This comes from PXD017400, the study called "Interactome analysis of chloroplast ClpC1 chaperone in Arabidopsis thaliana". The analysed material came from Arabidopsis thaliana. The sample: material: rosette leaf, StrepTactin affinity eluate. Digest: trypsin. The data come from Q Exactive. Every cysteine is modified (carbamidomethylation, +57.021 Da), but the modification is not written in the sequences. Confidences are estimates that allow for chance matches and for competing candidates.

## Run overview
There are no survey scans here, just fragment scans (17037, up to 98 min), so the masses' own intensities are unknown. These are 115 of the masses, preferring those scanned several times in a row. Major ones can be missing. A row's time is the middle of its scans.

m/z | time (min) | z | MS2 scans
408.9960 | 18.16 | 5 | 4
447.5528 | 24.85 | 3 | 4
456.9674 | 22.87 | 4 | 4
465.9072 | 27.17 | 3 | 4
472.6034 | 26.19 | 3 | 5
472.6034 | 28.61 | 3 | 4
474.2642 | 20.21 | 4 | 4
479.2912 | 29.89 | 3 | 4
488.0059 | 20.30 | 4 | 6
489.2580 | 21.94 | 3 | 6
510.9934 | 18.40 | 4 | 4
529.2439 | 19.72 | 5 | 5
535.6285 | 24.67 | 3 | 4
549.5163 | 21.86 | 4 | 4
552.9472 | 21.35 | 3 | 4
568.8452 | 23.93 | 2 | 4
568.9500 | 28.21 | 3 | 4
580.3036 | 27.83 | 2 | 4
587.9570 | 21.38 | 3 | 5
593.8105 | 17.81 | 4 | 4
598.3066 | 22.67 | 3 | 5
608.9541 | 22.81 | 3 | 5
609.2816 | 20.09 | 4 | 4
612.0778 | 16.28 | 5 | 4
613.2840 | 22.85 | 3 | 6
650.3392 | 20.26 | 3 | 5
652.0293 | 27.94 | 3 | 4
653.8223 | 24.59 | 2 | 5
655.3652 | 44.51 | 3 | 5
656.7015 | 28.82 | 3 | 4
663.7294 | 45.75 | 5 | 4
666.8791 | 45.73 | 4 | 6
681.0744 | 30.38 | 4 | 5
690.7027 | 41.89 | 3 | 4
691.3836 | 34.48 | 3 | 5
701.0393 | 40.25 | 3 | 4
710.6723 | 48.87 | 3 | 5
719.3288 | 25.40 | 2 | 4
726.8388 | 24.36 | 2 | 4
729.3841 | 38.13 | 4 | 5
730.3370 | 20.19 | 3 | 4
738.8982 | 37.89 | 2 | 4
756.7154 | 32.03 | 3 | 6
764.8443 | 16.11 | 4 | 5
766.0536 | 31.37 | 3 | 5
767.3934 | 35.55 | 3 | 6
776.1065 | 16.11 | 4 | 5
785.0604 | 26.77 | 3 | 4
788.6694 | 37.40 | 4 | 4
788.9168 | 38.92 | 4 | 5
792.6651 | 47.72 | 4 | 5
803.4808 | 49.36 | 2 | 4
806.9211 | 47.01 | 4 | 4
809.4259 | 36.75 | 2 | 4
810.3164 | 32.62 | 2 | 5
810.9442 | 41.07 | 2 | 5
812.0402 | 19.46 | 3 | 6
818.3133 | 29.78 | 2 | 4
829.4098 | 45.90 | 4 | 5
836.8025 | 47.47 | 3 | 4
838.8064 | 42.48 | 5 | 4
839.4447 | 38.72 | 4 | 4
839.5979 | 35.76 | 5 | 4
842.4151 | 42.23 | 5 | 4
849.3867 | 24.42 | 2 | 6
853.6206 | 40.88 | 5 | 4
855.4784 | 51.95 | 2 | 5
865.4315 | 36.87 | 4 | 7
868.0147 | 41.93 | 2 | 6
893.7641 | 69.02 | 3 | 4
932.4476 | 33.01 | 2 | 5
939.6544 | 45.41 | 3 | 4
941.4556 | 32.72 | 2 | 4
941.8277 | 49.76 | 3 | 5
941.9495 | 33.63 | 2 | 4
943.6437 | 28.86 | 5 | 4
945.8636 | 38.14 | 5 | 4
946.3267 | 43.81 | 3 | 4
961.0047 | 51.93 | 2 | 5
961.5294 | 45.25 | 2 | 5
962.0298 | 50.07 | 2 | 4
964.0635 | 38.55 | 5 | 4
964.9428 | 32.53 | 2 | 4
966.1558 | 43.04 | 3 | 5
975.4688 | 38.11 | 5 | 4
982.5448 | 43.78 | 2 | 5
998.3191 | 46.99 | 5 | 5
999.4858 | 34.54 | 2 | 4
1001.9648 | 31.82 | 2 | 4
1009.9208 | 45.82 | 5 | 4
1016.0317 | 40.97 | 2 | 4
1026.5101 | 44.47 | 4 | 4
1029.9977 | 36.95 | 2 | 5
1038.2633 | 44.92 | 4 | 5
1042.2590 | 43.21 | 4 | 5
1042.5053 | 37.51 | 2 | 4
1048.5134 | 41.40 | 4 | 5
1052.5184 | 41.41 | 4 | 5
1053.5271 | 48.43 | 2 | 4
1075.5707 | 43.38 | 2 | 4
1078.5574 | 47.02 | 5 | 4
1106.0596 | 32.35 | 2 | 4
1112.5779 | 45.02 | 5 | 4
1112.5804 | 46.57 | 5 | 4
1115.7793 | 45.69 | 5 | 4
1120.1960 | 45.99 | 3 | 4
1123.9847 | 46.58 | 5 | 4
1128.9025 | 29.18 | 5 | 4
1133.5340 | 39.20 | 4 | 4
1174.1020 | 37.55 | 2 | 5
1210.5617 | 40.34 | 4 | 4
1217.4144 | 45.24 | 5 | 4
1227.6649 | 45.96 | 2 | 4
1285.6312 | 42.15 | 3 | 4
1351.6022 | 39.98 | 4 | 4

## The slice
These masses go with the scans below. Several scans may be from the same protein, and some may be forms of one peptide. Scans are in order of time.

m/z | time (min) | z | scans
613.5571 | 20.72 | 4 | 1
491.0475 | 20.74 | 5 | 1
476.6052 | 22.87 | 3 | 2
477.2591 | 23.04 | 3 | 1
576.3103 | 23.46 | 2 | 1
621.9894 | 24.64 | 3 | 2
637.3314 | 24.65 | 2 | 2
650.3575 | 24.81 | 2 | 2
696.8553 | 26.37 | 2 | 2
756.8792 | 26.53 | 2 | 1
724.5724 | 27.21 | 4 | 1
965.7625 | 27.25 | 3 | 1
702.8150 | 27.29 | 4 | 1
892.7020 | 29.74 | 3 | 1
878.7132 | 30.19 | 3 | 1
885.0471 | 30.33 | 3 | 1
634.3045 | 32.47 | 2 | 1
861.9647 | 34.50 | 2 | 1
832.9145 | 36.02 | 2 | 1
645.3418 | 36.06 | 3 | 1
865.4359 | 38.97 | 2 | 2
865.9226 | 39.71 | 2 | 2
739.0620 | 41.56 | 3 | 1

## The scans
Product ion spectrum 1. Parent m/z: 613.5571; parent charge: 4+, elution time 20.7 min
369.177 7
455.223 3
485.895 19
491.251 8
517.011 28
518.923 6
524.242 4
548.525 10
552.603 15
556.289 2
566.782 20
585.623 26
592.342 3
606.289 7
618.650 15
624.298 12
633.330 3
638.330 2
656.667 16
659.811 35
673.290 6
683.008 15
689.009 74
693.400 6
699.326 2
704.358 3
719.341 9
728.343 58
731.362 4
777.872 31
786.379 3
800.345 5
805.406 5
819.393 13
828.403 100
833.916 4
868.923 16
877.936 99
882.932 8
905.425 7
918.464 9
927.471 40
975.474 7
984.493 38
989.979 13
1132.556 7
Leading candidate: ELGSPNVVTVHADVSKPDDCRR, 0.99
Protein: 11-beta-hydroxysteroid dehydrogenase 1A (HSD1, P0DKC5)
Labelled peaks:
369.177 7 b4-18
455.223 3 unassigned
485.895 19 y12^3
491.251 8 y3
517.011 28 unassigned
518.923 6 y13^3
524.242 4 unassigned
548.525 10 unassigned
552.603 15 y14^3
556.289 2 unassigned
566.782 20 y9^2
585.623 26 y15^3
592.342 3 unassigned
606.289 7 unassigned
618.650 15 y16^3
624.298 12 y10^2
633.330 3 unassigned
638.330 2 unassigned
656.667 16 y17^3
659.811 35 y11^2
673.290 6 unassigned
683.008 15 unassigned
689.009 74 y18^3
693.400 6 unassigned
699.326 2 unassigned
704.358 3 unassigned
719.341 9 y12-18^2
728.343 58 y12^2
731.362 4 unassigned
777.872 31 y13^2
786.379 3 unassigned
800.345 5 y6-18
805.406 5 unassigned
819.393 13 y14-18^2
828.403 100 y14^2
833.916 4 unassigned
868.923 16 y15-18^2
877.936 99 y15^2
882.932 8 unassigned
905.425 7 unassigned
918.464 9 y16-18^2
927.471 40 y16^2
975.474 7 y17-18^2
984.493 38 y17^2
989.979 13 unassigned
1132.556 7 y9

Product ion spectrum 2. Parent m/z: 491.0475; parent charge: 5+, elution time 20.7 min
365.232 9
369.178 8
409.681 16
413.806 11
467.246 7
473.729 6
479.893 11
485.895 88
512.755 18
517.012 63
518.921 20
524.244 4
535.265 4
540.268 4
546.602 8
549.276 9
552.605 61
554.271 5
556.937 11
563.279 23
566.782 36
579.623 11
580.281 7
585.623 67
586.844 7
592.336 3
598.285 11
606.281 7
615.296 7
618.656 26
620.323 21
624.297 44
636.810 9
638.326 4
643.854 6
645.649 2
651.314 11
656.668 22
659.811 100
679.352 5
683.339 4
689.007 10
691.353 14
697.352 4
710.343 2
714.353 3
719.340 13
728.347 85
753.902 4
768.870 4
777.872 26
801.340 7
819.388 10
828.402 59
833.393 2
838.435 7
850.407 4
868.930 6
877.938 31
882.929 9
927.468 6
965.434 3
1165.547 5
Same neutral mass as scan 1, in a different charge state and at about the same time. Shared peaks include that scan's y14^2, y14^3, y15^2, y15^3, y16^2, y16^3, y17^3 and y18^3.
Leading candidate: ELGSPNVVTVHADVSKPDDCRR, 0.99
Protein: 11-beta-hydroxysteroid dehydrogenase 1A (HSD1, P0DKC5)
Labelled peaks:
365.232 9 unassigned
369.178 8 b4-18
409.681 16 y6^2
413.806 11 unassigned
467.246 7 unassigned
473.729 6 y7^2
479.893 11 unassigned
485.895 88 y12^3
512.755 18 unassigned
517.012 63 unassigned
518.921 20 y13^3
524.244 4 unassigned
535.265 4 unassigned
540.268 4 unassigned
546.602 8 unassigned
549.276 9 unassigned
552.605 61 y14^3
554.271 5 unassigned
556.937 11 unassigned
563.279 23 unassigned
566.782 36 y9^2
579.623 11 unassigned
580.281 7 b6-18
585.623 67 y15^3
586.844 7 unassigned
592.336 3 unassigned
598.285 11 b6
606.281 7 y4
615.296 7 y10-18^2
618.656 26 y16^3
620.323 21 unassigned
624.297 44 y10^2
636.810 9 unassigned
638.326 4 unassigned
643.854 6 unassigned
645.649 2 unassigned
651.314 11 unassigned
656.668 22 y17^3
659.811 100 y11^2
679.352 5 b7-18
683.339 4 unassigned
689.007 10 y18^3
691.353 14 unassigned
697.352 4 b7
710.343 2 unassigned
714.353 3 unassigned
719.340 13 y12-18^2
728.347 85 y12^2
753.902 4 unassigned
768.870 4 y13-18^2
777.872 26 y13^2
801.340 7 y6-17
819.388 10 y14-18^2
828.402 59 y14^2
833.393 2 unassigned
838.435 7 unassigned
850.407 4 unassigned
868.930 6 y15-18^2
877.938 31 y15^2
882.929 9 unassigned
927.468 6 y16^2
965.434 3 unassigned
1165.547 5 unassigned

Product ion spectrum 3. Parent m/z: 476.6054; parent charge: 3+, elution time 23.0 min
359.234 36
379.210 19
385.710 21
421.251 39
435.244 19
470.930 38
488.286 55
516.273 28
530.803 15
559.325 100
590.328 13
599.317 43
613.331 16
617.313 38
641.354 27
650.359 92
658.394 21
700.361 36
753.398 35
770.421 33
Leading candidate: KNRLEEVAEIAR, 0.90
Protein: 11-beta-hydroxysteroid dehydrogenase 1A (HSD1, P0DKC5)
Labelled peaks:
359.234 36 y3
379.210 19 unassigned
385.710 21 b6^2
421.251 39 unassigned
435.244 19 b7^2
470.930 38 precursor-17^3
488.286 55 y4
516.273 28 unassigned
530.803 15 unassigned
559.325 100 y5
590.328 13 unassigned
599.317 43 unassigned
613.331 16 unassigned
617.313 38 unassigned
641.354 27 y6-17
650.359 92 y11^2
658.394 21 y6
700.361 36 unassigned
753.398 35 b6-17
770.421 33 b6

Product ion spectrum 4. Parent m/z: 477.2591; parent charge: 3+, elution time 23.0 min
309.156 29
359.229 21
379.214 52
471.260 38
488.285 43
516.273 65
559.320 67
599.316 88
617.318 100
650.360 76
Leading candidate: RIVDDTITHFGR, 0.90
Protein: 11-beta-hydroxysteroid dehydrogenase 1A (HSD1, P0DKC5)
Labelled peaks:
309.156 29 y5^2
359.229 21 unassigned
379.214 52 y3
471.260 38 precursor-18^3
488.285 43 unassigned
516.273 65 y4
559.320 67 unassigned
599.316 88 b5
617.318 100 y5
650.360 76 unassigned

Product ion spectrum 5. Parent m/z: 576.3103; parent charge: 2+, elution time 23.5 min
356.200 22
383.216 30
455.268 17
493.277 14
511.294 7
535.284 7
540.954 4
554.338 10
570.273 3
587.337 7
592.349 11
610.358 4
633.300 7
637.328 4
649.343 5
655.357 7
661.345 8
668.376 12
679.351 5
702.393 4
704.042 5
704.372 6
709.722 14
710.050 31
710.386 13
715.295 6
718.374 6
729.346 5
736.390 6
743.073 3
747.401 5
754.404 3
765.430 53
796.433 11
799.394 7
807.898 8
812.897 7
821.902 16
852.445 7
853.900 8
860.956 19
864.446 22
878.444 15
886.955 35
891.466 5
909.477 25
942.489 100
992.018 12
Leading candidate: ELGSPNVVTVH, 0.99
Protein: 11-beta-hydroxysteroid dehydrogenase 1A (HSD1, P0DKC5)
Labelled peaks:
356.200 22 y3
383.216 30 y7^2
455.268 17 y4
493.277 14 unassigned
511.294 7 int PNVVT
535.284 7 unassigned
540.954 4 unassigned
554.338 10 y5
570.273 3 unassigned
587.337 7 unassigned
592.349 11 unassigned
610.358 4 int PNVVTV
633.300 7 unassigned
637.328 4 unassigned
649.343 5 unassigned
655.357 7 unassigned
661.345 8 unassigned
668.376 12 y6
679.351 5 b7-18
702.393 4 unassigned
704.042 5 unassigned
704.372 6 unassigned
709.722 14 unassigned
710.050 31 unassigned
710.386 13 unassigned
715.295 6 unassigned
718.374 6 unassigned
729.346 5 unassigned
736.390 6 unassigned
743.073 3 unassigned
747.401 5 y7-18
754.404 3 unassigned
765.430 53 y7
796.433 11 b8
799.394 7 unassigned
807.898 8 unassigned
812.897 7 unassigned
821.902 16 unassigned
852.445 7 y8
853.900 8 unassigned
860.956 19 unassigned
864.446 22 unassigned
878.444 15 unassigned
886.955 35 unassigned
891.466 5 y9-18
909.477 25 y9
942.489 100 unassigned
992.018 12 unassigned

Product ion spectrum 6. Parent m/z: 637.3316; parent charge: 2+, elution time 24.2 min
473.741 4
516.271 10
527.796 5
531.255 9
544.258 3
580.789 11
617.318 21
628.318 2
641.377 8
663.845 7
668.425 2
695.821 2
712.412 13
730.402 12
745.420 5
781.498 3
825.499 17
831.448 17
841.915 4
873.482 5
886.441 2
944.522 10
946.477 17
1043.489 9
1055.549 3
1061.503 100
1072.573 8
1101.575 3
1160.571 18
Leading candidate: IVDDTITHFGR, 0.99
Protein: 11-beta-hydroxysteroid dehydrogenase 1A (HSD1, P0DKC5)
Labelled peaks:
473.741 4 y8^2
516.271 10 y4
527.796 5 unassigned
531.255 9 y9^2
544.258 3 b5
580.789 11 y10^2
617.318 21 y5
628.318 2 unassigned
641.377 8 unassigned
663.845 7 unassigned
668.425 2 unassigned
695.821 2 unassigned
712.412 13 unassigned
730.402 12 y6
745.420 5 unassigned
781.498 3 unassigned
825.499 17 unassigned
831.448 17 y7
841.915 4 unassigned
873.482 5 unassigned
886.441 2 unassigned
944.522 10 unassigned
946.477 17 y8
1043.489 9 y9-18
1055.549 3 unassigned
1061.503 100 y9
1072.573 8 unassigned
1101.575 3 unassigned
1160.571 18 y10

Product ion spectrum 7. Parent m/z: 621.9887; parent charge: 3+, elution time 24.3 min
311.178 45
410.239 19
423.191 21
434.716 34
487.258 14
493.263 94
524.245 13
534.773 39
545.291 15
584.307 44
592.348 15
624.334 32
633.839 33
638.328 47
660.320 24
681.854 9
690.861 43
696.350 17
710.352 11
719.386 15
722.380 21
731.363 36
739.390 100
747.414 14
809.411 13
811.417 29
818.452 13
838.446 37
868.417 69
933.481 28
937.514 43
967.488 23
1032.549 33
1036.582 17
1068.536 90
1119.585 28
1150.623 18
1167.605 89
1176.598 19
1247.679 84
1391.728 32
Compared with scan 1, this peptide measures about 587.26 Da lighter. Shifted by that mass, divided by the ion's charge: that scan's y9 to 545.29 (y5 here), y12^2 to 434.72 (y8^2 here), y14^2 to 534.77 (y10^2 here), y15^2 to 584.31 (y11^2 here), y16^2 to 633.84 (y12^2 here).
Leading candidate: ELGSPNVVTVHADVSKPD, 0.99
Protein: 11-beta-hydroxysteroid dehydrogenase 1A (HSD1, P0DKC5)
Labelled peaks:
311.178 45 unassigned
410.239 19 int PNVV
423.191 21 unassigned
434.716 34 y8^2
487.258 14 unassigned
493.263 94 unassigned
524.245 13 unassigned
534.773 39 y10^2
545.291 15 y5
584.307 44 y11^2
592.348 15 unassigned
624.334 32 unassigned
633.839 33 y12^2
638.328 47 unassigned
660.320 24 y6
681.854 9 y13-18^2
690.861 43 y13^2
696.350 17 unassigned
710.352 11 unassigned
719.386 15 unassigned
722.380 21 unassigned
731.363 36 y7
739.390 100 y14^2
747.414 14 unassigned
809.411 13 unassigned
811.417 29 y16^2
818.452 13 unassigned
838.446 37 unassigned
868.417 69 y8
933.481 28 unassigned
937.514 43 unassigned
967.488 23 y9
1032.549 33 unassigned
1036.582 17 unassigned
1068.536 90 y10
1119.585 28 unassigned
1150.623 18 unassigned
1167.605 89 y11
1176.598 19 unassigned
1247.679 84 unassigned
1391.728 32 unassigned

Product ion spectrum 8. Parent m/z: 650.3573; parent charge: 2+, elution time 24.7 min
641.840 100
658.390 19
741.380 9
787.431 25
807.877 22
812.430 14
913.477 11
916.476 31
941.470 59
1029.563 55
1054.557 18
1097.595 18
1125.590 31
Leading candidate: NRLEEVAEIAR, 0.99
Protein: 11-beta-hydroxysteroid dehydrogenase 1A (HSD1, P0DKC5)
Labelled peaks:
641.840 100 precursor-17^2
658.390 19 y6
741.380 9 unassigned
787.431 25 y7
807.877 22 unassigned
812.430 14 b7
913.477 11 a8
916.476 31 y8
941.470 59 b8
1029.563 55 y9
1054.557 18 b9
1097.595 18 a10
1125.590 31 b10

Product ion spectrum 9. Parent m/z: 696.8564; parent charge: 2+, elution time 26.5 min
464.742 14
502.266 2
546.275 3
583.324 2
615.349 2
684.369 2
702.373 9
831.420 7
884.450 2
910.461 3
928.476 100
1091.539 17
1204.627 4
Leading candidate: STLYPESIRTPE, 0.99
Protein: 11-beta-hydroxysteroid dehydrogenase 1A (HSD1, P0DKC5)
Labelled peaks:
464.742 14 y8^2
502.266 2 y4
546.275 3 y9^2
583.324 2 int PESIR
615.349 2 y5
684.369 2 y6-18
702.373 9 y6
831.420 7 y7
884.450 2 unassigned
910.461 3 y8-18
928.476 100 y8
1091.539 17 y9
1204.627 4 y10

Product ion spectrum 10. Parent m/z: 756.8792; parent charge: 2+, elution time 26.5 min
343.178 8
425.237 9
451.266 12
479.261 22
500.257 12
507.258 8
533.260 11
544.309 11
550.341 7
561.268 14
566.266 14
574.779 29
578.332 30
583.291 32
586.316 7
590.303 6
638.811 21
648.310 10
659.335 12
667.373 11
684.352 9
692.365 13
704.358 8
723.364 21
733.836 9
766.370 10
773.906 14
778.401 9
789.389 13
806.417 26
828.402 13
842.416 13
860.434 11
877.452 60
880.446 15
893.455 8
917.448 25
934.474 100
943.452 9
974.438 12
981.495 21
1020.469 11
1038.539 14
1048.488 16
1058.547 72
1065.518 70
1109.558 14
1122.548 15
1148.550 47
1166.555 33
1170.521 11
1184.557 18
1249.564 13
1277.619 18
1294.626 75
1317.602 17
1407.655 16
Leading candidate: LDHLVNNAGMTQIS, 0.99
Protein: 11-beta-hydroxysteroid dehydrogenase 1A (HSD1, P0DKC5)
Labelled peaks:
343.178 8 unassigned
425.237 9 unassigned
451.266 12 a4
479.261 22 b4
500.257 12 unassigned
507.258 8 unassigned
533.260 11 b10^2
544.309 11 unassigned
550.341 7 unassigned
561.268 14 y5-18
566.266 14 unassigned
574.779 29 b11-18^2
578.332 30 b5
583.291 32 unassigned
586.316 7 unassigned
590.303 6 unassigned
638.811 21 b12-18^2
648.310 10 unassigned
659.335 12 unassigned
667.373 11 unassigned
684.352 9 unassigned
692.365 13 b6
704.358 8 b13^2
723.364 21 unassigned
733.836 9 unassigned
766.370 10 unassigned
773.906 14 unassigned
778.401 9 unassigned
789.389 13 b7-17
806.417 26 b7
828.402 13 unassigned
842.416 13 unassigned
860.434 11 b8-17
877.452 60 b8
880.446 15 unassigned
893.455 8 unassigned
917.448 25 b9-17
934.474 100 b9
943.452 9 unassigned
974.438 12 unassigned
981.495 21 unassigned
1020.469 11 unassigned
1038.539 14 unassigned
1048.488 16 b10-17
1058.547 72 unassigned
1065.518 70 b10
1109.558 14 unassigned
1122.548 15 unassigned
1148.550 47 b11-18
1166.555 33 b11
1170.521 11 unassigned
1184.557 18 unassigned
1249.564 13 unassigned
1277.619 18 unassigned
1294.626 75 b12
1317.602 17 unassigned
1407.655 16 unassigned

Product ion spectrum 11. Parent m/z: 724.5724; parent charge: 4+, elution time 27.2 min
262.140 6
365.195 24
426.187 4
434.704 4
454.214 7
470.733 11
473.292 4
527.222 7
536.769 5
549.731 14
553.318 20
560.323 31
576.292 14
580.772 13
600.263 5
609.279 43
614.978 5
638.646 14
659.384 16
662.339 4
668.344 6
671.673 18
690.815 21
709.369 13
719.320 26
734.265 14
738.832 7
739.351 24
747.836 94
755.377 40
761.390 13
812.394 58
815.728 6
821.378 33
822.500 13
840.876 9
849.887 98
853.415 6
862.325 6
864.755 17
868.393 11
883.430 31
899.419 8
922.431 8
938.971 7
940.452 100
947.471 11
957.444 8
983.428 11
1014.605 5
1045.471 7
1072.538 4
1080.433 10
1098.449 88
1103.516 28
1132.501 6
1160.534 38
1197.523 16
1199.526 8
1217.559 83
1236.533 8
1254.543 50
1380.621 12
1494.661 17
Leading candidate: VHQPNYEDDVGFGGYGGYGAGSDYKSR, 0.99
Protein: Oleosin 20.3 kDa (OL2, Q42431)
Labelled peaks:
262.140 6 unassigned
365.195 24 b3
426.187 4 b7-17^2
434.704 4 b7^2
454.214 7 unassigned
470.733 11 y9^2
473.292 4 unassigned
527.222 7 unassigned
536.769 5 unassigned
549.731 14 b9^2
553.318 20 y4
560.323 31 unassigned
576.292 14 b5
580.772 13 y11^2
600.263 5 unassigned
609.279 43 y12^2
614.978 5 unassigned
638.646 14 unassigned
659.384 16 unassigned
662.339 4 unassigned
668.344 6 y5
671.673 18 unassigned
690.815 21 y13^2
709.369 13 unassigned
719.320 26 y14^2
734.265 14 int PNYEDD
738.832 7 y15-18^2
739.351 24 b6
747.836 94 y15^2
755.377 40 y6
761.390 13 unassigned
812.394 58 y7
815.728 6 unassigned
821.378 33 y16^2
822.500 13 unassigned
840.876 9 y17-18^2
849.887 98 y17^2
853.415 6 unassigned
862.325 6 unassigned
864.755 17 unassigned
868.393 11 b7
883.430 31 y8
899.419 8 y18^2
922.431 8 y9-18
938.971 7 unassigned
940.452 100 y9
947.471 11 unassigned
957.444 8 unassigned
983.428 11 b8
1014.605 5 unassigned
1045.471 7 unassigned
1072.538 4 unassigned
1080.433 10 b9-18
1098.449 88 b9
1103.516 28 y10
1132.501 6 unassigned
1160.534 38 y11
1197.523 16 b10
1199.526 8 unassigned
1217.559 83 y12
1236.533 8 b11-18
1254.543 50 b11
1380.621 12 y13
1494.661 17 y15

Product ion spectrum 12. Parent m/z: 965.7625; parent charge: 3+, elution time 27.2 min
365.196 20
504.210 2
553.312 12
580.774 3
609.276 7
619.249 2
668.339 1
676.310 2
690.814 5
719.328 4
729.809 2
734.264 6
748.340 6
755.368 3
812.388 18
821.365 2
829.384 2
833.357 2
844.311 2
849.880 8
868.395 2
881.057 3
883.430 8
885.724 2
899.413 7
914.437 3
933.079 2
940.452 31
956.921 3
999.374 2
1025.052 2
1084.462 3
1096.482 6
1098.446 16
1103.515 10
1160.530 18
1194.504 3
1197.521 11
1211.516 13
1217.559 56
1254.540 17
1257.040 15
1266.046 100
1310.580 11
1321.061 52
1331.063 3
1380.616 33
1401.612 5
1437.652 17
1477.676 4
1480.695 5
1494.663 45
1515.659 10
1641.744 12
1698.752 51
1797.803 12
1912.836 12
Same neutral mass as scan 11, at another charge and at about the same time. Shared peaks include that scan's y12^2, y13, y13^2, y14^2, y15, y16^2, y17^2 and y18^2.
Leading candidate: VHQPNYEDDVGFGGYGGYGAGSDYKSR, 0.99
Protein: Oleosin 20.3 kDa (OL2, Q42431)
Labelled peaks:
365.196 20 b3
504.210 2 int PNYE
553.312 12 y4
580.774 3 y11^2
609.276 7 y12^2
619.249 2 unassigned
668.339 1 y5
676.310 2 unassigned
690.814 5 y13^2
719.328 4 y14^2
729.809 2 b13^2
734.264 6 int PNYEDD
748.340 6 unassigned
755.368 3 y6
812.388 18 y7
821.365 2 y16^2
829.384 2 unassigned
833.357 2 unassigned
844.311 2 unassigned
849.880 8 y17^2
868.395 2 b7
881.057 3 unassigned
883.430 8 y8
885.724 2 unassigned
899.413 7 y18^2
914.437 3 unassigned
933.079 2 unassigned
940.452 31 y9
956.921 3 y19^2
999.374 2 unassigned
1025.052 2 unassigned
1084.462 3 unassigned
1096.482 6 unassigned
1098.446 16 b9
1103.515 10 y10
1160.530 18 y11
1194.504 3 unassigned
1197.521 11 b10
1211.516 13 unassigned
1217.559 56 y12
1254.540 17 b11
1257.040 15 y24-18^2
1266.046 100 y24^2
1310.580 11 unassigned
1321.061 52 y25-18^2
1331.063 3 unassigned
1380.616 33 y13
1401.612 5 b12
1437.652 17 y14
1477.676 4 unassigned
1480.695 5 unassigned
1494.663 45 y15
1515.659 10 b14
1641.744 12 y16
1698.752 51 y17
1797.803 12 y18
1912.836 12 y19

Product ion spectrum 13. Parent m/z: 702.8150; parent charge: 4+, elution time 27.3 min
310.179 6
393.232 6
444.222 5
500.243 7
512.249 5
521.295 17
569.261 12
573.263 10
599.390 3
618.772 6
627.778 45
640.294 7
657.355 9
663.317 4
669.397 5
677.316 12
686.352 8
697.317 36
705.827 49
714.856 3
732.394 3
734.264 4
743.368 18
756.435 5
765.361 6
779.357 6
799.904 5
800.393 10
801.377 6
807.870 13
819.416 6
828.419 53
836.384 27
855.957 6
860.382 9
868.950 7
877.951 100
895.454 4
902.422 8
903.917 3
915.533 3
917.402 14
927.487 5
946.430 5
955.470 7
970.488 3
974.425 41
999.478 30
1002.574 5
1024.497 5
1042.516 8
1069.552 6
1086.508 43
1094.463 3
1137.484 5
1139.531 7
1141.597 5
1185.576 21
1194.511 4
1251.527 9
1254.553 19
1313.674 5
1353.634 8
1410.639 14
Leading candidate: RVHQPNYEDDVGFGGYGGYGAGSDYK, 0.99
Protein: Oleosin 20.3 kDa (OL2, Q42431)
Labelled peaks:
310.179 6 y2
393.232 6 b3
444.222 5 unassigned
500.243 7 unassigned
512.249 5 unassigned
521.295 17 b4
569.261 12 y5
573.263 10 unassigned
599.390 3 unassigned
618.772 6 b10-18^2
627.778 45 b10^2
640.294 7 y6
657.355 9 unassigned
663.317 4 unassigned
669.397 5 unassigned
677.316 12 b11^2
686.352 8 unassigned
697.317 36 y7
705.827 49 b12^2
714.856 3 unassigned
732.394 3 b6
734.264 4 int PNYEDD
743.368 18 unassigned
756.435 5 unassigned
765.361 6 unassigned
779.357 6 b13^2
799.904 5 unassigned
800.393 10 unassigned
801.377 6 unassigned
807.870 13 b14^2
819.416 6 unassigned
828.419 53 unassigned
836.384 27 b15^2
855.957 6 unassigned
860.382 9 y8
868.950 7 unassigned
877.951 100 unassigned
895.454 4 b7
902.422 8 unassigned
903.917 3 unassigned
915.533 3 unassigned
917.402 14 y9
927.487 5 unassigned
946.430 5 b17^2
955.470 7 unassigned
970.488 3 unassigned
974.425 41 y10
999.478 30 unassigned
1002.574 5 unassigned
1024.497 5 b8
1042.516 8 unassigned
1069.552 6 unassigned
1086.508 43 unassigned
1094.463 3 unassigned
1137.484 5 y11
1139.531 7 b9
1141.597 5 unassigned
1185.576 21 unassigned
1194.511 4 y12
1251.527 9 y13
1254.553 19 b10
1313.674 5 unassigned
1353.634 8 b11
1410.639 14 b12

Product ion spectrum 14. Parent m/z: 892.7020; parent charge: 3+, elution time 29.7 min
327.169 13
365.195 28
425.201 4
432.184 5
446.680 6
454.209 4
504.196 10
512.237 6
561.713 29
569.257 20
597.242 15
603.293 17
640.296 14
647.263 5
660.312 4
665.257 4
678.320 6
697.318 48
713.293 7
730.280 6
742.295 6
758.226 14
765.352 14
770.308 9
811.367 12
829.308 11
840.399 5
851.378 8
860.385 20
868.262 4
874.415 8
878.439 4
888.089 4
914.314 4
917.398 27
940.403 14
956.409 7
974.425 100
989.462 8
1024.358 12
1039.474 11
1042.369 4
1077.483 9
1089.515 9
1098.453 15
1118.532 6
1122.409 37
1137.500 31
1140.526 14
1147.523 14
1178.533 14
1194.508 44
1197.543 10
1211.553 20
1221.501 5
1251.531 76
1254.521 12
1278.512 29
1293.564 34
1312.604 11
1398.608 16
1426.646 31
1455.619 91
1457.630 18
Against scan 13, this peptide measures about 132.15 Da lighter. Recurring here: scan 13's y6, y7, y8, y9, y10, y11, y12 and y13. Shifted by that mass, divided by the ion's charge: that scan's b10 to 1122.41 (b9 here), b10^2 to 561.71 (b9^2 here), b12 to 1278.51 (b11 here), b13^2 to 713.29 (b12^2 here), b15^2 to 770.31 (b14^2 here).
Leading candidate: VHQPNYEDDVGFGGYGGYGAGSDYK with an aluminium ion in place of three protons (+23.958 Da) (unlocalised), 0.90
Protein: Oleosin 20.3 kDa (OL2, Q42431)
Labelled peaks:
327.169 13 unassigned
365.195 28 b3
425.201 4 y3
432.184 5 unassigned
446.680 6 b7^2
454.209 4 unassigned
504.196 10 b8^2
512.237 6 y4
561.713 29 b9^2
569.257 20 y5
597.242 15 unassigned
603.293 17 unassigned
640.296 14 y6
647.263 5 unassigned
660.312 4 unassigned
665.257 4 unassigned
678.320 6 unassigned
697.318 48 y7
713.293 7 b12^2
730.280 6 unassigned
742.295 6 unassigned
758.226 14 int PNYE(al)DD
765.352 14 unassigned
770.308 9 b14^2
811.367 12 unassigned
829.308 11 unassigned
840.399 5 unassigned
851.378 8 unassigned
860.385 20 y8
868.262 4 unassigned
874.415 8 unassigned
878.439 4 unassigned
888.089 4 unassigned
914.314 4 unassigned
917.398 27 y9
940.403 14 unassigned
956.409 7 y10-18
974.425 100 y10
989.462 8 unassigned
1024.358 12 unassigned
1039.474 11 unassigned
1042.369 4 unassigned
1077.483 9 unassigned
1089.515 9 unassigned
1098.453 15 unassigned
1118.532 6 unassigned
1122.409 37 b9
1137.500 31 y11
1140.526 14 unassigned
1147.523 14 unassigned
1178.533 14 unassigned
1194.508 44 y12
1197.543 10 unassigned
1211.553 20 unassigned
1221.501 5 unassigned
1251.531 76 y13
1254.521 12 unassigned
1278.512 29 b11
1293.564 34 unassigned
1312.604 11 unassigned
1398.608 16 y14
1426.646 31 unassigned
1455.619 91 y15
1457.630 18 unassigned

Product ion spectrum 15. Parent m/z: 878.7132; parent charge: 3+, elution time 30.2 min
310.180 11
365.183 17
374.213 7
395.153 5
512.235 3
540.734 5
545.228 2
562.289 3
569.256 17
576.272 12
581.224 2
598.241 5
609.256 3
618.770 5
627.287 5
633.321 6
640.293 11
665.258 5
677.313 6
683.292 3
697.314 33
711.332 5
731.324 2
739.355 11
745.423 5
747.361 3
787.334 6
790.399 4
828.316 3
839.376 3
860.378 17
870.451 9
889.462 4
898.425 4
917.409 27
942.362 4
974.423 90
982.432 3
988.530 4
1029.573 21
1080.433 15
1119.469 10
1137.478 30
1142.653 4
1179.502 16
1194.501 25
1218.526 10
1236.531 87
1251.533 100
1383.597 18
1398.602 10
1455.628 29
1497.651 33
Leading candidate: VHQPNYED(-h2o)DVGFGGYGGYGAGSDYK, 0.35 / VHQPNYEDD(-h2o)VGFGGYGGYGAGSDYK, 0.35 / VHQPNYE(-h2o)DDVGFGGYGGYGAGSDYK, 0.15
The site of the modification is ambiguous.
Protein: Oleosin 20.3 kDa (OL2, Q42431)
Labelled peaks under the best match:
310.180 11 y2
365.183 17 unassigned
374.213 7 unassigned
395.153 5 unassigned
512.235 3 y4
540.734 5 unassigned
545.228 2 unassigned
562.289 3 unassigned
569.256 17 y5
576.272 12 unassigned
581.224 2 unassigned
598.241 5 unassigned
609.256 3 unassigned
618.770 5 b11^2
627.287 5 unassigned
633.321 6 unassigned
640.293 11 y6
665.258 5 unassigned
677.313 6 unassigned
683.292 3 b12-18^2
697.314 33 y7
711.332 5 unassigned
731.324 2 unassigned
739.355 11 b6
745.423 5 unassigned
747.361 3 unassigned
787.334 6 unassigned
790.399 4 unassigned
828.316 3 unassigned
839.376 3 unassigned
860.378 17 y8
870.451 9 unassigned
889.462 4 unassigned
898.425 4 unassigned
917.409 27 y9
942.362 4 unassigned
974.423 90 y10
982.432 3 unassigned
988.530 4 unassigned
1029.573 21 unassigned
1080.433 15 b9
1119.469 10 y11-18
1137.478 30 y11
1142.653 4 unassigned
1179.502 16 b10
1194.501 25 y12
1218.526 10 b11-18
1236.531 87 b11
1251.533 100 y13
1383.597 18 b12
1398.602 10 y14
1455.628 29 y15
1497.651 33 b14

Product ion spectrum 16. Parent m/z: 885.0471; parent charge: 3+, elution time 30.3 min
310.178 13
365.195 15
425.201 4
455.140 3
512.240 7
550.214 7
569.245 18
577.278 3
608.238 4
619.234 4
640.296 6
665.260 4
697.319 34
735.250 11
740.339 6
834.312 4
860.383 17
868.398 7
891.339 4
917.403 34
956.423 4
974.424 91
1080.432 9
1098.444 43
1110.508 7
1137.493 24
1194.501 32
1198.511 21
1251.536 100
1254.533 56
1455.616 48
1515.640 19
Relative to scan 14, this peptide measures about 22.96 Da lighter. The peaks in common include that scan's y7, y8, y9, y10, y11, y12, y13 and y15.
Leading candidate: VHQPN(deam)YEDDVGFGGYGGYGAGSDYK, 0.75 / VHQPNYEDDVGFGGYGGYGAGSDYK selected as M+1, 0.15
Either deamidation, or the instrument picked a heavier isotope.
Protein: Oleosin 20.3 kDa (OL2, Q42431)
Labelled peaks under the best match:
310.178 13 y2
365.195 15 b3
425.201 4 y3
455.140 3 unassigned
512.240 7 y4
550.214 7 b9^2
569.245 18 unassigned
577.278 3 b5
608.238 4 unassigned
619.234 4 unassigned
640.296 6 y6
665.260 4 unassigned
697.319 34 y7
735.250 11 int PN(deam)YEDD
740.339 6 b6
834.312 4 unassigned
860.383 17 y8
868.398 7 unassigned
891.339 4 unassigned
917.403 34 y9
956.423 4 y10-18
974.424 91 y10
1080.432 9 unassigned
1098.444 43 unassigned
1110.508 7 unassigned
1137.493 24 y11
1194.501 32 y12
1198.511 21 b10
1251.536 100 y13
1254.533 56 unassigned
1455.616 48 y15
1515.640 19 unassigned

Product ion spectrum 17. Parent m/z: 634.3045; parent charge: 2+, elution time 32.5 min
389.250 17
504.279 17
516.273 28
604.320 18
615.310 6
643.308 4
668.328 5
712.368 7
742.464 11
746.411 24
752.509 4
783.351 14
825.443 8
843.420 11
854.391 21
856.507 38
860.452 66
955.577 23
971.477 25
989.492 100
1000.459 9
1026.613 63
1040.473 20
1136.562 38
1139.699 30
Leading candidate: MFENIEDITR, 0.99
Protein: 11-beta-hydroxysteroid dehydrogenase 1A (HSD1, P0DKC5)
Labelled peaks:
389.250 17 y3
504.279 17 y4
516.273 28 unassigned
604.320 18 unassigned
615.310 6 y5-18
643.308 4 unassigned
668.328 5 unassigned
712.368 7 unassigned
742.464 11 unassigned
746.411 24 y6
752.509 4 unassigned
783.351 14 unassigned
825.443 8 unassigned
843.420 11 y7-17
854.391 21 unassigned
856.507 38 unassigned
860.452 66 y7
955.577 23 unassigned
971.477 25 y8-18
989.492 100 y8
1000.459 9 unassigned
1026.613 63 unassigned
1040.473 20 unassigned
1136.562 38 y9
1139.699 30 unassigned

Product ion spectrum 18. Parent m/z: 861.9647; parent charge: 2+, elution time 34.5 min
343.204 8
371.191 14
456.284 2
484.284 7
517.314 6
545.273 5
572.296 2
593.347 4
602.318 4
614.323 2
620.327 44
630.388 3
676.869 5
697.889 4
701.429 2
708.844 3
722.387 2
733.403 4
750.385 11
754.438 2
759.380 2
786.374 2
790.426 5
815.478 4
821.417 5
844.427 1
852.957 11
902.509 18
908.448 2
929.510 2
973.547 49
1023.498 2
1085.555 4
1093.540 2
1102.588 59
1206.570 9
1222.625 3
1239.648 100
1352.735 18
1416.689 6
Leading candidate: AADLIHEASNAIALGTR, 0.99
Protein: Dihydrolipoyl dehydrogenase 2, chloroplastic (LPD2, F4JLP5) (or a close relative)
Labelled peaks:
343.204 8 unassigned
371.191 14 b4
456.284 2 a5
484.284 7 b5
517.314 6 y5
545.273 5 unassigned
572.296 2 unassigned
593.347 4 unassigned
602.318 4 unassigned
614.323 2 unassigned
620.327 44 y12^2
630.388 3 y6
676.869 5 y13^2
697.889 4 unassigned
701.429 2 y7
708.844 3 unassigned
722.387 2 a7
733.403 4 y14^2
750.385 11 b7
754.438 2 unassigned
759.380 2 unassigned
786.374 2 unassigned
790.426 5 unassigned
815.478 4 y8
821.417 5 b8
844.427 1 unassigned
852.957 11 precursor-18^2
902.509 18 y9
908.448 2 b9
929.510 2 unassigned
973.547 49 y10
1023.498 2 unassigned
1085.555 4 y11-17
1093.540 2 b11
1102.588 59 y11
1206.570 9 unassigned
1222.625 3 y12-17
1239.648 100 y12
1352.735 18 y13
1416.689 6 unassigned

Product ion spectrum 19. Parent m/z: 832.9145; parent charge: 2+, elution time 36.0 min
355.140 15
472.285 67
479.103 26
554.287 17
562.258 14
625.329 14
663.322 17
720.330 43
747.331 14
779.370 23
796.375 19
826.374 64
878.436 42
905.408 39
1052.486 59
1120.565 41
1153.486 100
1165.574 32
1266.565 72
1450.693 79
Leading candidate: GNFKDTYPDDLLAPV, 0.90
Protein: 3-ketoacyl-CoA thiolase 2, peroxisomal (PED1, Q56WD9)
Labelled peaks:
355.140 15 unassigned
472.285 67 unassigned
479.103 26 unassigned
554.287 17 int PDDLL
562.258 14 b5
625.329 14 unassigned
663.322 17 b6
720.330 43 unassigned
747.331 14 unassigned
779.370 23 unassigned
796.375 19 unassigned
826.374 64 b7
878.436 42 unassigned
905.408 39 b8-18
1052.486 59 unassigned
1120.565 41 unassigned
1153.486 100 b10
1165.574 32 unassigned
1266.565 72 b11
1450.693 79 b13

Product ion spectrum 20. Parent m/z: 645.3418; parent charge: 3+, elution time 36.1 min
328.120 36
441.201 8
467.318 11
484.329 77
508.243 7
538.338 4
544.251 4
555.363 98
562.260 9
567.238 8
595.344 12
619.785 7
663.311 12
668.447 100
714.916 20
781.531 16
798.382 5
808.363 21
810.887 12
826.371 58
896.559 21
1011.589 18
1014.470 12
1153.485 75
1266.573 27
Compared with scan 19, the neutral mass is about 269.19 Da heavier. The peaks in common include scan 19's b5, b6, b7, b10 and b11.
Leading candidate: GNFKDTYPDDLLAPVLR, 0.99
Protein: 3-ketoacyl-CoA thiolase 2, peroxisomal (PED1, Q56WD9)
Labelled peaks:
328.120 36 unassigned
441.201 8 int PDDL
467.318 11 unassigned
484.329 77 y4
508.243 7 int KDTY
538.338 4 y5-17
544.251 4 b5-18
555.363 98 y5
562.260 9 b5
567.238 8 unassigned
595.344 12 unassigned
619.785 7 unassigned
663.311 12 b6
668.447 100 y6
714.916 20 unassigned
781.531 16 y7
798.382 5 a7
808.363 21 b7-18
810.887 12 unassigned
826.371 58 b7
896.559 21 y8
1011.589 18 y9
1014.470 12 unassigned
1153.485 75 b10
1266.573 27 b11

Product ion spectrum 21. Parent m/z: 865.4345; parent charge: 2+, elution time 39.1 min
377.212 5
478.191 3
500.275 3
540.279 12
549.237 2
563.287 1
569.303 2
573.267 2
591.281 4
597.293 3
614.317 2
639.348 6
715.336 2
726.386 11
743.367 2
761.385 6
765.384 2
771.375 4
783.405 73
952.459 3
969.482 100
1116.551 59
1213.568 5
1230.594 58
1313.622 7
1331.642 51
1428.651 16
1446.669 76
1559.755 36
Leading candidate: AVLDTNFWGSVYTTR, 0.99
Protein: 11-beta-hydroxysteroid dehydrogenase 1A (HSD1, P0DKC5)
Labelled peaks:
377.212 5 y3
478.191 3 int DTNF
500.275 3 b5
540.279 12 y4
549.237 2 unassigned
563.287 1 unassigned
569.303 2 unassigned
573.267 2 unassigned
591.281 4 unassigned
597.293 3 b6-17
614.317 2 b6
639.348 6 y5
715.336 2 unassigned
726.386 11 y6
743.367 2 unassigned
761.385 6 b7
765.384 2 unassigned
771.375 4 y13-18^2
783.405 73 y7
952.459 3 y8-17
969.482 100 y8
1116.551 59 y9
1213.568 5 y10-17
1230.594 58 y10
1313.622 7 y11-18
1331.642 51 y11
1428.651 16 y12-18
1446.669 76 y12
1559.755 36 y13

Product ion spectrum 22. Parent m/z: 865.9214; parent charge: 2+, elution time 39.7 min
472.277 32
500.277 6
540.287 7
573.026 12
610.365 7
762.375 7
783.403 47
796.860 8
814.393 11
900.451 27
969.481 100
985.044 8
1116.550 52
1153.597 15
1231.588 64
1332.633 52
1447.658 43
Against scan 21, this peptide measures about 0.97 Da heavier. The peaks in common include scan 21's b5, y4, y7, y8 and y9. Moved by the same mass: scan 21's b7 to 762.38, y10 to 1231.59, y11 to 1332.63, y12 to 1447.66.
Leading candidate: AVLDTN(deam)FWGSVYTTR, 0.90
Protein: 11-beta-hydroxysteroid dehydrogenase 1A (HSD1, P0DKC5)
Labelled peaks:
472.277 32 a5
500.277 6 b5
540.287 7 y4
573.026 12 unassigned
610.365 7 unassigned
762.375 7 b7
783.403 47 y7
796.860 8 unassigned
814.393 11 unassigned
900.451 27 unassigned
969.481 100 y8
985.044 8 unassigned
1116.550 52 y9
1153.597 15 unassigned
1231.588 64 y10
1332.633 52 y11
1447.658 43 y12

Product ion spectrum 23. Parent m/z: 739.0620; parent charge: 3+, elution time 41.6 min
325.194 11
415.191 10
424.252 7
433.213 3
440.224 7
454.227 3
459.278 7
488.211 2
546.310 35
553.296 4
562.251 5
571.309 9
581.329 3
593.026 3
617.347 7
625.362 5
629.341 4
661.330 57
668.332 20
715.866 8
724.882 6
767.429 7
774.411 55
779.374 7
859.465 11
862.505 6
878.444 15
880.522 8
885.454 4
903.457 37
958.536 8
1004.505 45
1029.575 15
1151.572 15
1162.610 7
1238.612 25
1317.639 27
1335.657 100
Leading candidate: AALSVEPVLPSFTEIDSGNLR, 0.99
Protein: Single-stranded DNA-binding protein WHY2, mitochondrial (WHY2, Q8VYF7)
Labelled peaks:
325.194 11 unassigned
415.191 10 unassigned
424.252 7 b5-18
433.213 3 int PSFT
440.224 7 unassigned
454.227 3 unassigned
459.278 7 unassigned
488.211 2 unassigned
546.310 35 y5
553.296 4 b6-18
562.251 5 int PSFTE
571.309 9 b6
581.329 3 unassigned
593.026 3 unassigned
617.347 7 unassigned
625.362 5 unassigned
629.341 4 unassigned
661.330 57 y6
668.332 20 y12^2
715.866 8 y13-18^2
724.882 6 y13^2
767.429 7 b8
774.411 55 y7
779.374 7 unassigned
859.465 11 unassigned
862.505 6 b9-18
878.444 15 y16-18^2
880.522 8 b9
885.454 4 y8-18
903.457 37 y8
958.536 8 unassigned
1004.505 45 y9
1029.575 15 unassigned
1151.572 15 y10
1162.610 7 unassigned
1238.612 25 y11
1317.639 27 y12-18
1335.657 100 y12

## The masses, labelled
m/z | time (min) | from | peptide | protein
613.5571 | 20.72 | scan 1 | ELGSPNVVTVHADVSKPDDCRR | HSD1
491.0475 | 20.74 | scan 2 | ELGSPNVVTVHADVSKPDDCRR | HSD1
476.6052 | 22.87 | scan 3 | KNRLEEVAEIAR | HSD1
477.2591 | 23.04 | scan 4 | RIVDDTITHFGR | HSD1
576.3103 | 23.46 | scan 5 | ELGSPNVVTVH | HSD1
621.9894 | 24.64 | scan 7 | ELGSPNVVTVHADVSKPD | HSD1
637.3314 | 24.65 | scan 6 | IVDDTITHFGR | HSD1
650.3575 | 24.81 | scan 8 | NRLEEVAEIAR | HSD1
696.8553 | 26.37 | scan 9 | STLYPESIRTPE | HSD1
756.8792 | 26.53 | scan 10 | LDHLVNNAGMTQIS | HSD1
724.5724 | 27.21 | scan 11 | VHQPNYEDDVGFGGYGGYGAGSDYKSR | OL2
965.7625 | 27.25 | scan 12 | VHQPNYEDDVGFGGYGGYGAGSDYKSR | OL2
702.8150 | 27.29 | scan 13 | RVHQPNYEDDVGFGGYGGYGAGSDYK | OL2
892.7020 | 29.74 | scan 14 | VHQPNYEDDVGFGGYGGYGAGSDYK with an aluminium ion in place of three protons (+23.958 Da) (unlocalised) | OL2
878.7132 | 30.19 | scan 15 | VHQPNYED(-h2o)DVGFGGYGGYGAGSDYK (site uncertain) | OL2
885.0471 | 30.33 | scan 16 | VHQPN(deam)YEDDVGFGGYGGYGAGSDYK (uncertain) | OL2
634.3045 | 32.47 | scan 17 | MFENIEDITR | HSD1
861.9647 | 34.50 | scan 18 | AADLIHEASNAIALGTR | LPD2 (or a close relative)
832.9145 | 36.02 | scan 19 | GNFKDTYPDDLLAPV | PED1
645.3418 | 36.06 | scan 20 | GNFKDTYPDDLLAPVLR | PED1
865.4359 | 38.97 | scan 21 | AVLDTNFWGSVYTTR | HSD1
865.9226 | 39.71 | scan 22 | AVLDTN(deam)FWGSVYTTR | HSD1
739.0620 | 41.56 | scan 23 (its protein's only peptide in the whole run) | AALSVEPVLPSFTEIDSGNLR | WHY2 (rests on one peptide)

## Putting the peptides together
- Scans 1, 2, 3, 4, 5, 6, 7, 8, 9, 10, 17, 21 and 22: 11 peptides of 11-beta-hydroxysteroid dehydrogenase 1A (HSD1, P0DKC5). These scans cover residues 81-149, 152-166 and 334-345 of its 349 residues.
- Scans 11, 12, 13, 14, 15 and 16: 3 peptides of Oleosin 20.3 kDa (OL2, Q42431). These scans cover residues 18-45 of its 191 residues.
- Scans 19 and 20: 2 peptides of 3-ketoacyl-CoA thiolase 2, peroxisomal (PED1, Q56WD9). These scans cover residues 68-84 of its 462 residues.